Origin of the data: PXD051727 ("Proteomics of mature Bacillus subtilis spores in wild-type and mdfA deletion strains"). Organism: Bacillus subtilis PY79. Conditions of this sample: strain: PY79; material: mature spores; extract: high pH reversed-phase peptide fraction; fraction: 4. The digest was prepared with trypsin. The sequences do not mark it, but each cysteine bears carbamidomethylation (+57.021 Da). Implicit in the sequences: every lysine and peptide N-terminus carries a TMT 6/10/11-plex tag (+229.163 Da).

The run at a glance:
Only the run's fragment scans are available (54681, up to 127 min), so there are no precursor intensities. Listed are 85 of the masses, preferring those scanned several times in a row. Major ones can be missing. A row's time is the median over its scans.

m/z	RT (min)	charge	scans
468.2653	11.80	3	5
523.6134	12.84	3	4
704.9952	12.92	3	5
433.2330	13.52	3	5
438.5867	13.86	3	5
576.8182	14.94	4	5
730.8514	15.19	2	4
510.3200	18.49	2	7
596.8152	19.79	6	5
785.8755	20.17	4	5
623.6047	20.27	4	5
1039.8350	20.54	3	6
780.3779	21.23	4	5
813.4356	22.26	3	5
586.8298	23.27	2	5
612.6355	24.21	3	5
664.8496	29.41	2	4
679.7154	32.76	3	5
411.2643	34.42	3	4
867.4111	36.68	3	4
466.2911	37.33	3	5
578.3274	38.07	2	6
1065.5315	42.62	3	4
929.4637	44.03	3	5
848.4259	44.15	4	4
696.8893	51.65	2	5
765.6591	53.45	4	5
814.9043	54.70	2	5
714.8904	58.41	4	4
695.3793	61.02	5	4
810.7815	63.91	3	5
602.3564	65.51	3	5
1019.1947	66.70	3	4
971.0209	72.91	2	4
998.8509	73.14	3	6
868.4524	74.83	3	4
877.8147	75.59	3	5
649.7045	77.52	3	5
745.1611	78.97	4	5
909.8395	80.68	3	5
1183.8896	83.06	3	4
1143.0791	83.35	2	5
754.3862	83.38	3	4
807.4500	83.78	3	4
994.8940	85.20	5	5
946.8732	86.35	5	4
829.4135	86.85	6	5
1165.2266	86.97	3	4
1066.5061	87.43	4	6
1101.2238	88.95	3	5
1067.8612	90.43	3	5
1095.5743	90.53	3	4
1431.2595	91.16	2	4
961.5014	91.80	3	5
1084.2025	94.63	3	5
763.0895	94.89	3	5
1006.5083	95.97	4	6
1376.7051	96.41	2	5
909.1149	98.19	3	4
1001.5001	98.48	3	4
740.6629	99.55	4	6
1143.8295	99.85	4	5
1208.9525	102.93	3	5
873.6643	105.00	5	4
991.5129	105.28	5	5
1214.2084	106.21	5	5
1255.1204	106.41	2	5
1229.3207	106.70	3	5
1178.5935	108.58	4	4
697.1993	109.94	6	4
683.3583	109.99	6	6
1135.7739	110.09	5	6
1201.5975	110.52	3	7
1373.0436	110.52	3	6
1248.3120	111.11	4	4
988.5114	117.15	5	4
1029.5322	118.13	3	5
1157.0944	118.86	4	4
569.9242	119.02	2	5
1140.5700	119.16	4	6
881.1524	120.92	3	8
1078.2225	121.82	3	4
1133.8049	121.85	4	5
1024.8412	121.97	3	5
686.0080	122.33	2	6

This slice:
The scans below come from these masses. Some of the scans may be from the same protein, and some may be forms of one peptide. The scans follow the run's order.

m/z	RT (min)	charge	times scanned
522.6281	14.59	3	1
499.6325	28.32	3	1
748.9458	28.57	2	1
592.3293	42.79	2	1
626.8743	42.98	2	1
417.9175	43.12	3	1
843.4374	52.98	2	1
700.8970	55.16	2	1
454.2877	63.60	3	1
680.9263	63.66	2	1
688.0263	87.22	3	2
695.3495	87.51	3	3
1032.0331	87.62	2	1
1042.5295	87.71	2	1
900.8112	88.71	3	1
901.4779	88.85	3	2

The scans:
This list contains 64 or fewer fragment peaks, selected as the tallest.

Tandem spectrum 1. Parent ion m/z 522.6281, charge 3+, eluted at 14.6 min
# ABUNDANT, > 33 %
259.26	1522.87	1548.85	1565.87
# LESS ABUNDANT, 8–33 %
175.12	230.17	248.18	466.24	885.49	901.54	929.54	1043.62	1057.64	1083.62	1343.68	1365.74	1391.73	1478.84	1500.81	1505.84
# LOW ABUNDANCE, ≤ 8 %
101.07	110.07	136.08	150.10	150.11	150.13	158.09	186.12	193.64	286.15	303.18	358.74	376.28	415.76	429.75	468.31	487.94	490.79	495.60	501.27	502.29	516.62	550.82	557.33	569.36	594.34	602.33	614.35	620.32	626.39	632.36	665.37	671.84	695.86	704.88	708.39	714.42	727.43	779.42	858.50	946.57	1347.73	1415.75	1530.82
Annotated peaks: 1565.87 [precursor] | 1083.62 [b8-NH3] | 466.24 [y4] | 175.12 [y1] | 230.17 [tag ion] | 136.08 [imm Y] | 429.75 [b6^2] | 516.62 [precursor-H2O^3] | 303.18 [y3] | 550.82 [b8^2] | 286.15 [y3-NH3] | 158.09 [y1-NH3] | 632.36 [b9^2] | 858.50 [b6] | 193.64 [b1^2]
What it could be: {"RTNSGLLEYAGR": "good"}

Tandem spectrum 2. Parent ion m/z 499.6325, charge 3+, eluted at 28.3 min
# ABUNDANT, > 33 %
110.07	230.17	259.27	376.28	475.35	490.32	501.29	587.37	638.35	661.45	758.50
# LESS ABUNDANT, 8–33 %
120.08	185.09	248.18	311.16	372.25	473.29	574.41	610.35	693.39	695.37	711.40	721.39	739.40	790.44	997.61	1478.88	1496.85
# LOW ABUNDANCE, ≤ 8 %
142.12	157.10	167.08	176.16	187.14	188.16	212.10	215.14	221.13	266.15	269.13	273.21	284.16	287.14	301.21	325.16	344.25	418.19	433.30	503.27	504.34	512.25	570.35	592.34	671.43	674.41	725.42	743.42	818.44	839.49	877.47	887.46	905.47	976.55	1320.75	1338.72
Annotated peaks: 501.29 [b3] | 376.28 [y1] | 638.35 [b4] | 230.17 [tag ion] | 475.35 [y2] | 758.50 [y5] | 110.07 [imm H] | 661.45 [y4] | 473.29 [a3] | 574.41 [y3] | 610.35 [a4] | 739.40 [b5] | 372.25 [b2] | 711.40 [a5] | 185.09 [internal PS] | 721.39 [b5-H2O] | 301.21 [b1] | 167.08 [internal PS-H2O] | 905.47 [b7-H2O] | 157.10 [internal PS-CO] | 284.16 [internal PSV] | 818.44 [b6-H2O] | 266.15 [internal PSV-H2O] | 344.25 [a2] | 273.21 [a1]
What it could be: {"AAEHTPSVVK": "firm"}

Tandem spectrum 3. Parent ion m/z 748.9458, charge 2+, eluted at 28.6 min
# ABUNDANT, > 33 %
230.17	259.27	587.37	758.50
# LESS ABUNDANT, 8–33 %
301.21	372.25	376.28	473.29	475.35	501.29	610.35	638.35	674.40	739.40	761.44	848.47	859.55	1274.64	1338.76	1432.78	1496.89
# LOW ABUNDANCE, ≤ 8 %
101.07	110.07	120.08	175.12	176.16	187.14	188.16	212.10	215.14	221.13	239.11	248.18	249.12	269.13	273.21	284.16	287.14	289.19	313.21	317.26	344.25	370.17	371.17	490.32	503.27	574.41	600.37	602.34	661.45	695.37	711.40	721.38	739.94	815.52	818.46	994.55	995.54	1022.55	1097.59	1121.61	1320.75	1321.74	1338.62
Same neutral mass as scan 2, in a different charge state and at about the same time. Recurring here: scan 2's b3, b4, b5, y1, y2, y3, y4 and y5.
Annotated peaks: 758.50 [y5] | 230.17 [tag ion] | 1496.89 [precursor] | 376.28 [y1] | 501.29 [b3] | 638.35 [b4] | 739.40 [b5] | 372.25 [b2] | 475.35 [y2] | 473.29 [a3] | 859.55 [y6] | 610.35 [a4] | 301.21 [b1] | 711.40 [a5] | 739.94 [precursor-H2O^2] | 273.21 [a1] | 661.45 [y4] | 344.25 [a2] | 574.41 [y3] | 110.07 [imm H] | 721.38 [b5-H2O] | 1121.61 [b9] | 1022.55 [b8] | 994.55 [a8] | 284.16 [internal PSV]
What it could be: {"AAEHTPSVVK": "firm"}

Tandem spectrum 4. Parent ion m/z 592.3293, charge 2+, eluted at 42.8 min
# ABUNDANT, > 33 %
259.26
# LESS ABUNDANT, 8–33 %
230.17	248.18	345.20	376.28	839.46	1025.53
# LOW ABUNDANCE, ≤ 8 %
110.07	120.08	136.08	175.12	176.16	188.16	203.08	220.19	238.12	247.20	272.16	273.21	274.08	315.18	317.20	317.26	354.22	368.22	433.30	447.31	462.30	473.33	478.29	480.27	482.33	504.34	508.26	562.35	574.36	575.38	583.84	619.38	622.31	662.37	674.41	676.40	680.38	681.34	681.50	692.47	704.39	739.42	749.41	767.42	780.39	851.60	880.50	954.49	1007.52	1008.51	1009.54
Annotated peaks: 230.17 [tag ion] | 175.12 [y1] | 767.42 [b5] | 480.27 [b2] | 680.38 [b4] | 749.41 [b5-H2O] | 1009.54 [b7] | 136.08 [imm Y] | 317.20 [b1] | 662.37 [b4-H2O] | 739.42 [a5] | 704.39 [y6] | 880.50 [b6]
What it could be: {"SYLSSIER": "good"}

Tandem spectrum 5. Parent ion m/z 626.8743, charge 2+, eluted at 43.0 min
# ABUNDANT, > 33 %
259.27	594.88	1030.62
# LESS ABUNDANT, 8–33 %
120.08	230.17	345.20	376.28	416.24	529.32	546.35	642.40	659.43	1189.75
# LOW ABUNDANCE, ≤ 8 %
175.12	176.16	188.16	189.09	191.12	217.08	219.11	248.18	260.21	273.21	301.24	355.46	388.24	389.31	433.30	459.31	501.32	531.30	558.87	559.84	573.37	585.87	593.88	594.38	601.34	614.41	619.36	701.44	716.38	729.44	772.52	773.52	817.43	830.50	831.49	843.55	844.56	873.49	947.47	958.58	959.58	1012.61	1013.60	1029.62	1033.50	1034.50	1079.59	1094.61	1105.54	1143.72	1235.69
Annotated peaks: 594.88 [precursor-CH4SO^2 iso1] | 230.17 [tag ion] | 529.32 [b3] | 416.24 [b2] | 546.35 [y3-CH4SO] | 345.20 [b1] | 642.40 [b4] | 659.43 [y4-CH4SO] | 376.28 [y1] | 844.56 [y6-CH4SO iso1] | 594.38 [precursor-CH4SO^2] | 459.31 [y2-CH4SO] | 729.44 [b5] | 501.32 [a3] | 388.24 [a2] | 773.52 [y5-CH4SO iso1] | 843.55 [y6-CH4SO] | 701.44 [a5] | 614.41 [a4] | 772.52 [y5-CH4SO]
What it could be: {"DALLSM[+15.9949]K as its M+1 isotope": "fair"}

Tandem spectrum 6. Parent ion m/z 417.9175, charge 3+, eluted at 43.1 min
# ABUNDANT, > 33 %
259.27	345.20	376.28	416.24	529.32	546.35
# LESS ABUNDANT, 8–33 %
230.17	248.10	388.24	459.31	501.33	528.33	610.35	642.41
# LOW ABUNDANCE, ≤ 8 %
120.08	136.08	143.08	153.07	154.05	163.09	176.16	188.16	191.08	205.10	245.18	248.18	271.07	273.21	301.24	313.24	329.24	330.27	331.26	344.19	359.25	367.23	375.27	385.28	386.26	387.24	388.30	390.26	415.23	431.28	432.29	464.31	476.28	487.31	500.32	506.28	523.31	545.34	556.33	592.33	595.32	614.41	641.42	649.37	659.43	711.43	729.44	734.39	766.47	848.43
Annotated peaks: 416.24 [b2] | 529.32 [b3] | 546.35 [y3-CH4SO] | 376.28 [y1] | 345.20 [b1] | 388.24 [a2] | 459.31 [y2-CH4SO] | 501.33 [a3] | 230.17 [tag ion] | 642.41 [b4] | 610.35 [y3] | 523.31 [y2] | 711.43 [b5-H2O] | 614.41 [a4] | 659.43 [y4-CH4SO] | 729.44 [b5] | 592.33 [y3-H2O] | 359.25 [y1-NH3] | 506.28 [y2-NH3]
What it could be: {"DALLSM[+15.9949]K": "firm"}

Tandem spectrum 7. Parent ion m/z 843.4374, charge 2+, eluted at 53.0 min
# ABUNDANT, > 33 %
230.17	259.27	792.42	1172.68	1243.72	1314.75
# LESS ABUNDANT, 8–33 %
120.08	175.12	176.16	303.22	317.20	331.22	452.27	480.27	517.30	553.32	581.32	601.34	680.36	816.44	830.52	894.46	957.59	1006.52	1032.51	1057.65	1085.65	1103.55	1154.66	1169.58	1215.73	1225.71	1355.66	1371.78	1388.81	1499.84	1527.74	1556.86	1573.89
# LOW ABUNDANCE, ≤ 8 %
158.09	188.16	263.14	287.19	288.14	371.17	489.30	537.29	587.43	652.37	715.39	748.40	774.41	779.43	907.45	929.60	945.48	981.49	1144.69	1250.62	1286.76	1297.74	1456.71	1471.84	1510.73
Annotated peaks: 230.17 [tag ion] | 792.42 [y8] | 175.12 [y1] | 331.22 [b1] | 680.36 [b3] | 894.46 [b5] | 1355.66 [y12] | 517.30 [b2] | 303.22 [a1] | 1006.52 [y10] | 1169.58 [y11] | 779.43 [b4] | 907.45 [y9] | 158.09 [y1-NH3] | 489.30 [a2] | 652.37 [a3] | 774.41 [y8-H2O] | 981.49 [b6]
What it could be: {"TWYVDSASGTTIR": "firm"}
Probably co-isolated: KQNQQSAAGQGQFGTEFASETNAQQVR [z=4] - 601.34 [y5] | 715.39 [y6] | 816.44 [y7] | 945.48 [y8] | 957.59 [b4] | 1032.51 [y9] | 1085.65 [b5] | 1103.55 [y10] | 1172.68 [b6] | 1243.72 [b7] | 1250.62 [y11] | 1371.78 [b9] | 1499.84 [b10] | 1556.86 [b11]

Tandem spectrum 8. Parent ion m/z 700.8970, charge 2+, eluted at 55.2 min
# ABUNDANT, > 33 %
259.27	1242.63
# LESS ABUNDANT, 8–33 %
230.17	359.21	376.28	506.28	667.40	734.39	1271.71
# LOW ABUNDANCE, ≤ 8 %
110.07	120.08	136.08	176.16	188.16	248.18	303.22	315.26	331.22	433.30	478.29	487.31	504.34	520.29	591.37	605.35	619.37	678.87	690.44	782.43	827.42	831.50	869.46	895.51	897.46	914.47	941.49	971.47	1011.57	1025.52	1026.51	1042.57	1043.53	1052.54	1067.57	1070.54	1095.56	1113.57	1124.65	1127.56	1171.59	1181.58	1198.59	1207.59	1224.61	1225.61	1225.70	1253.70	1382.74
Annotated peaks: 230.17 [tag ion] | 734.39 [b4] | 376.28 [y1] | 667.40 [y3] | 359.21 [b1] | 506.28 [b2] | 331.22 [a1] | 782.43 [y4] | 897.46 [b5] | 478.29 [a2] | 1042.57 [y6] | 504.34 [y2] | 895.51 [y5] | 619.37 [b3] | 120.08 [imm F] | 1025.52 [b6] | 136.08 [imm Y] | 869.46 [a5] | 591.37 [a3] | 487.31 [y2-NH3]
What it could be: {"EFLDYQK": "firm"}

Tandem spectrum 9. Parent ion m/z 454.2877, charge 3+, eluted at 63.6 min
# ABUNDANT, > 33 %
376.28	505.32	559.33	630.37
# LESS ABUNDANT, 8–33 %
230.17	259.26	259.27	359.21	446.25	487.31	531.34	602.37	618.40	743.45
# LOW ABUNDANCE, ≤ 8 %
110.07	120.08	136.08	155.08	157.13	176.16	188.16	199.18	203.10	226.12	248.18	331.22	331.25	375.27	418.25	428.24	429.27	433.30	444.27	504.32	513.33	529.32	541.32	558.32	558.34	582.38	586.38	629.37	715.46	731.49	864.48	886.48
Annotated peaks: 630.37 [b4] | 559.33 [b3] | 505.32 [y2] | 376.28 [y1] | 446.25 [b2] | 618.40 [y3] | 743.45 [b5] | 531.34 [a3] | 230.17 [tag ion] | 602.37 [a4] | 487.31 [y2-H2O] | 359.21 [b1] | 541.32 [b3-H2O] | 715.46 [a5] | 418.25 [a2] | 731.49 [y4] | 428.24 [b2-H2O] | 331.22 [a1]
What it could be: {"ESLALLEK": "firm"}

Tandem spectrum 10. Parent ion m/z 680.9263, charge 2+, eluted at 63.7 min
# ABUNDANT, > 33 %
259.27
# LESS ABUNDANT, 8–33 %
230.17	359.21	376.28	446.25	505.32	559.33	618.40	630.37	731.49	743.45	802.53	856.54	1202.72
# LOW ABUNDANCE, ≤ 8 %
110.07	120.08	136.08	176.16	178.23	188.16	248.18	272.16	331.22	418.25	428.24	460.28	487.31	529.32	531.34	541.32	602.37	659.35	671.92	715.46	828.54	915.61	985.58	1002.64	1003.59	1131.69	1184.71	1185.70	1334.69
The same neutral mass as scan 9, in a different charge state and at about the same time. Shared peaks include that scan's b2, b3, b4, b5, y1, y2, y3 and y4.
Annotated peaks: 630.37 [b4] | 230.17 [tag ion] | 743.45 [b5] | 376.28 [y1] | 559.33 [b3] | 446.25 [b2] | 359.21 [b1] | 618.40 [y3] | 856.54 [b6] | 802.53 [y5] | 731.49 [y4] | 505.32 [y2] | 531.34 [a3] | 1002.64 [y7] | 331.22 [a1] | 985.58 [b7] | 602.37 [a4] | 915.61 [y6] | 715.46 [a5] | 418.25 [a2] | 541.32 [b3-H2O] | 671.92 [precursor-H2O^2] | 272.16 [internal SLA] | 428.24 [b2-H2O] | 828.54 [a6] | 487.31 [y2-H2O]
What it could be: {"ESLALLEK": "firm"}

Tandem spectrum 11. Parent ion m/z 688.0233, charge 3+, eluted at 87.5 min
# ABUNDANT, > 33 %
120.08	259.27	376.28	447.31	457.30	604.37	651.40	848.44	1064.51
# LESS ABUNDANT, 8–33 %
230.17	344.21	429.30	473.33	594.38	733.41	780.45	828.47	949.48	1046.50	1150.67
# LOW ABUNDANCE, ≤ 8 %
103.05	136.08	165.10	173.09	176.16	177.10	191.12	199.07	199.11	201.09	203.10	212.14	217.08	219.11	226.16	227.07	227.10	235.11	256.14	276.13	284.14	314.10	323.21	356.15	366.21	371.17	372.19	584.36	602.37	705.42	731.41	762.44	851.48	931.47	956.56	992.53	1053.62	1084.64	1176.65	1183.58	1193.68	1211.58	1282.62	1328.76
Annotated peaks: 1064.51 [b7] | 120.08 [imm F] | 447.31 [y2] | 651.40 [y4] | 376.28 [y1] | 848.44 [b5] | 604.37 [b3] | 457.30 [b2] | 733.41 [b4] | 230.17 [tag ion] | 594.38 [y3] | 780.45 [y5] | 344.21 [b1] | 1046.50 [b7-H2O] | 949.48 [b6] | 429.30 [a2] | 851.48 [y6] | 1211.58 [b8] | 931.47 [b6-H2O] | 276.13 [internal GFA] | 762.44 [y5-H2O] | 199.07 [internal DT-H2O] | 201.09 [internal AE] | 705.42 [a4] | 217.08 [internal DT] | 191.12 [internal FA-CO] | 1183.58 [a8] | 1282.62 [b9] | 219.11 [internal FA] | 173.09 [internal AE-CO]
What it could be: {"NIFEDTDFAEGFAK": "firm"}

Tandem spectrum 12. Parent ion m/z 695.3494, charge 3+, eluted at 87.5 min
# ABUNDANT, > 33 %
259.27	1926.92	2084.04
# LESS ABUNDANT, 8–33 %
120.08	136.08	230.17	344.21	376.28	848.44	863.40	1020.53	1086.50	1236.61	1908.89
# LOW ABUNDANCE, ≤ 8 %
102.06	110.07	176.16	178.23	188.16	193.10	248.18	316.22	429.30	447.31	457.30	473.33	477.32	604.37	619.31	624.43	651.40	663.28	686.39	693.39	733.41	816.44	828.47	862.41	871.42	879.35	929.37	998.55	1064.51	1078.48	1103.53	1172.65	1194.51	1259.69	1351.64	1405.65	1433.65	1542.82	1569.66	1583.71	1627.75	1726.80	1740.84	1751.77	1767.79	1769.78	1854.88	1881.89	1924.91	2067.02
Compared with scan 11, this peptide measures about 21.98 Da heavier. The peaks in common include scan 11's b1, b2, b3, b4, b5, y1, y2 and y4. Shifted by that mass: scan 11's b7 to 1086.50.
Annotated peaks: 2084.04 [precursor] | 230.17 [tag ion] | 376.28 [y1] | 1236.61 [y9] | 344.21 [b1] | 120.08 [imm F] | 848.44 [b5] | 1086.50 [b7] | 651.40 [y4] | 457.30 [b2] | 862.41 [y13-NH3^2] | 447.31 [y2] | 1627.75 [y12] | 429.30 [a2] | 1405.65 [a10] | 604.37 [b3] | 733.41 [b4] | 1740.84 [y13] | 1433.65 [b10] | 998.55 [y7] | 316.22 [a1] | 1351.64 [y10] | 102.06 [imm E]
What it could be: {"NIFEDTDFAEGFAK, carrying a sodium ion in place of a proton (+21.982 Da) at an undetermined site": "good"}

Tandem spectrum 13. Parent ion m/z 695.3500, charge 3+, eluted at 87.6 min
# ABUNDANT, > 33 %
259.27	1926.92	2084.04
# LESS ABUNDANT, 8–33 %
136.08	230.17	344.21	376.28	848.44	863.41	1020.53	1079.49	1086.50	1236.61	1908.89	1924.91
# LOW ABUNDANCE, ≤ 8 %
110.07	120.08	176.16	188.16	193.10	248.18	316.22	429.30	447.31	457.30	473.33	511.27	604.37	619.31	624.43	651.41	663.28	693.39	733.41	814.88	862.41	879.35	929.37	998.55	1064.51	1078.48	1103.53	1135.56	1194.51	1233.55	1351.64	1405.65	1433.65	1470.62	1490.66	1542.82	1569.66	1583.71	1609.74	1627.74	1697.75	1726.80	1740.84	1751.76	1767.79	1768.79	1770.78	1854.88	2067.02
The same precursor as scan 12 and at about the same time. Recurring here: that scan's y1, y2, y4, y7, y9, y10, y12 and y13.
Annotated peaks: 2084.04 [precursor] | 230.17 [tag ion] | 1236.61 [y9] | 344.21 [b1] | 376.28 [y1] | 848.44 [b5] | 1086.50 [b7] | 120.08 [imm F] | 457.30 [b2] | 651.41 [y4] | 862.41 [y13-NH3^2] | 429.30 [a2] | 447.31 [y2] | 1627.74 [y12] | 1740.84 [y13] | 604.37 [b3] | 998.55 [y7] | 733.41 [b4] | 316.22 [a1] | 1433.65 [b10] | 1351.64 [y10] | 1405.65 [a10] | 1490.66 [b11] | 1135.56 [y8] | 1609.74 [y12-H2O]
What it could be: {"NIFEDTDFAEGFAK with a sodium ion in place of a proton (+21.982 Da); the site is not settled": "good"}

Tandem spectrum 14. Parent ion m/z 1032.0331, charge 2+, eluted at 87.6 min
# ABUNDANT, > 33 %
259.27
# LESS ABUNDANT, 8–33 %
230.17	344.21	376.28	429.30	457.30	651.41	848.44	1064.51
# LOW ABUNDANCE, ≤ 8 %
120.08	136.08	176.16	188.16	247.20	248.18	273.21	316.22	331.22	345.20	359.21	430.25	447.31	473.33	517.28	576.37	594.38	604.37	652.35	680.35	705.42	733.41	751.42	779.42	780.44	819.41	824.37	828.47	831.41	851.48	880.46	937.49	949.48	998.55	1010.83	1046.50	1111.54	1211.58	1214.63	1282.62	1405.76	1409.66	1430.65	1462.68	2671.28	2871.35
Annotated peaks: 230.17 [tag ion] | 344.21 [b1] | 457.30 [b2] | 1064.51 [b7] | 429.30 [a2] | 376.28 [y1] | 848.44 [b5] | 651.41 [y4] | 447.31 [y2] | 316.22 [a1] | 604.37 [b3] | 120.08 [imm F] | 998.55 [y7] | 733.41 [b4] | 851.48 [y6] | 780.44 [y5] | 1211.58 [b8] | 594.38 [y3] | 576.37 [a3] | 1214.63 [y9] | 705.42 [a4] | 1282.62 [b9] | 831.41 [b5-NH3] | 1046.50 [b7-H2O] | 949.48 [b6]
What it could be: {"NIFEDTDFAEGFAK as its M+1 isotope": "firm"}

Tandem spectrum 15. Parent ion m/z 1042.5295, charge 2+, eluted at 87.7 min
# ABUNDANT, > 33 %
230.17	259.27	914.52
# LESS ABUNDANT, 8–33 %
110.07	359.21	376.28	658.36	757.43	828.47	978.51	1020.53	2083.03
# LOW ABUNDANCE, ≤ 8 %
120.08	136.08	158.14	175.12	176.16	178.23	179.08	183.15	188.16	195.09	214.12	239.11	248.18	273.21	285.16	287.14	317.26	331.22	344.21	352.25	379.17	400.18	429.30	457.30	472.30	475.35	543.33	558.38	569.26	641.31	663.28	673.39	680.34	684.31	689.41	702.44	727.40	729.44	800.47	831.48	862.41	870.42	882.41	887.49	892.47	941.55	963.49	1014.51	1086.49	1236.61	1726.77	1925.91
Annotated peaks: 230.17 [tag ion] | 376.28 [y1] | 1020.53 [y7] | 344.21 [b1] | 120.08 [imm F] | 1236.61 [y9] | 429.30 [a2] | 862.41 [y13-NH3^2] | 457.30 [b2]
What it could be: {"NIFEDTDFAEGFAK and a sodium ion in place of a proton (+21.982 Da), position not fixed by the fragments": "speculative"}

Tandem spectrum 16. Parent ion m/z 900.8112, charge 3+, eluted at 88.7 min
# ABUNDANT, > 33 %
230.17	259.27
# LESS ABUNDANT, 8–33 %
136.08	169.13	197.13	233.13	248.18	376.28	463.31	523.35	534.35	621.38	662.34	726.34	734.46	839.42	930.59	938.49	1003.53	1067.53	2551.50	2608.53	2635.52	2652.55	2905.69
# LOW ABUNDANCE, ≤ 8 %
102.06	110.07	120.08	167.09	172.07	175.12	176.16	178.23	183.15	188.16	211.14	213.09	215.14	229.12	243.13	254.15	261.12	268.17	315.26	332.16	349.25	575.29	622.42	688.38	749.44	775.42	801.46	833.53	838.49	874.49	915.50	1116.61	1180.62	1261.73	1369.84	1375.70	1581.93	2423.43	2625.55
Annotated peaks: 230.17 [tag ion] | 376.28 [y1] | 930.59 [y7] | 1067.53 [b7] | 621.38 [y4] | 839.42 [b5] | 734.46 [y5] | 1003.53 [b7-CH4SO] | 938.49 [b6] | 463.31 [y2] | 726.34 [b4] | 662.34 [b4-CH4SO] | 534.35 [y3] | 136.08 [imm Y] | 874.49 [b6-CH4SO] | 120.08 [imm F] | 775.42 [b5-CH4SO] | 1375.70 [b11-CH4SO] | 349.25 [a1] | 1180.62 [b8] | 102.06 [imm E] | 332.16 [internal PYA] | 1116.61 [b8-CH4SO] | 1261.73 [y10] | 833.53 [y6] | 268.17 [internal APV]
What it could be: {"FM[+15.9949]SDLVEIGSDPYAPVISASK": "firm"}

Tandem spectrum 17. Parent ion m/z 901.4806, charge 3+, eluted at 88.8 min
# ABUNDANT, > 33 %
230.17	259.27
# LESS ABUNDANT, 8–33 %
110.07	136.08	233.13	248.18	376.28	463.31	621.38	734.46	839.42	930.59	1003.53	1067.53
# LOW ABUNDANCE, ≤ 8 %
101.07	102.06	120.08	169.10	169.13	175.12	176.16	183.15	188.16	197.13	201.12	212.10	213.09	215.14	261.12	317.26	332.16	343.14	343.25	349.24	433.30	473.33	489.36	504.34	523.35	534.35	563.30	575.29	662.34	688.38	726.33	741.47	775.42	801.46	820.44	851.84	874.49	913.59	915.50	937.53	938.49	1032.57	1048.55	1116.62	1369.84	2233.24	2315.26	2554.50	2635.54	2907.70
Annotated peaks: 230.17 [tag ion] | 376.28 [y1] | 930.59 [y7] | 621.38 [y4] | 1067.53 [b7] | 839.42 [b5] | 136.08 [imm Y] | 463.31 [y2] | 734.46 [y5] | 1003.53 [b7-CH4SO] | 726.33 [b4] | 120.08 [imm F] | 662.34 [b4-CH4SO] | 534.35 [y3] | 775.42 [b5-CH4SO] | 938.49 [b6] | 874.49 [b6-CH4SO] | 332.16 [internal PYA] | 349.24 [a1] | 1116.62 [b8-CH4SO] | 102.06 [imm E]
What it could be: {"FM[+15.9949]SDLVEIGSDPYAPVISASK as its M+2 isotope": "firm"}

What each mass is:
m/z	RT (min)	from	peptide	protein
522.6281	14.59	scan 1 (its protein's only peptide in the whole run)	RTNSGLLEYAGR	Amino acid adenylation domain-containing protein (A0A1D8MBD1) (rests on one peptide)
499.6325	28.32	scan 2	AAEHTPSVVK	yhcC
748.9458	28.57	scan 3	AAEHTPSVVK	yhcC
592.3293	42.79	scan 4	SYLSSIER	sinR
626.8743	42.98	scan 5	DALLSM[+15.9949]K as its M+1 isotope (uncertain)	yhcC, if the peptide is right
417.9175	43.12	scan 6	DALLSM[+15.9949]K	yhcC
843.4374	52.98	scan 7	TWYVDSASGTTIR	yfkR
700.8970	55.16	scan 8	EFLDYQK	sinR
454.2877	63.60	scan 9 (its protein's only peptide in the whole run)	ESLALLEK	yfkM (rests on one peptide)
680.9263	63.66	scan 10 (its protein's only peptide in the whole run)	ESLALLEK	yfkM (rests on one peptide)
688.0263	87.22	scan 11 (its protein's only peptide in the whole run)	NIFEDTDFAEGFAK	gerD (rests on one peptide)
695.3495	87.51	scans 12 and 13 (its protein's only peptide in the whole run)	NIFEDTDFAEGFAK plus a sodium ion in place of a proton (+21.982 Da), site not determined	gerD (rests on one peptide)
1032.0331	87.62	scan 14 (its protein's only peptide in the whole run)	NIFEDTDFAEGFAK as its M+1 isotope	gerD (rests on one peptide)
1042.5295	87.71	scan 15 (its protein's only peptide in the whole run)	NIFEDTDFAEGFAK, carrying a sodium ion in place of a proton (+21.982 Da) at an undetermined site (only a guess)	gerD, if the peptide is right (rests on one peptide)
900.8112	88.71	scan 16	FM[+15.9949]SDLVEIGSDPYAPVISASK	yfkR
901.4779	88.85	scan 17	FM[+15.9949]SDLVEIGSDPYAPVISASK as its M+2 isotope	yfkR

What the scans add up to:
- Scans 2, 3 and 6: 2 peptides of Uncharacterized protein YhcC (yhcC, P54587). These scans cover residues 56-65 and 114-120 of its 124 residues. Scan 5 may belong here too.
- Scans 4 and 8: 2 peptides of HTH-type transcriptional regulator SinR (sinR, P06533). These scans cover residues 29-36 and 97-103 of its 111 residues.
- Scans 7, 16 and 17: 2 peptides of Putative spore germination protein YfkR (yfkR, O35028). These scans cover residues 72-84 and 178-198 of its 384 residues.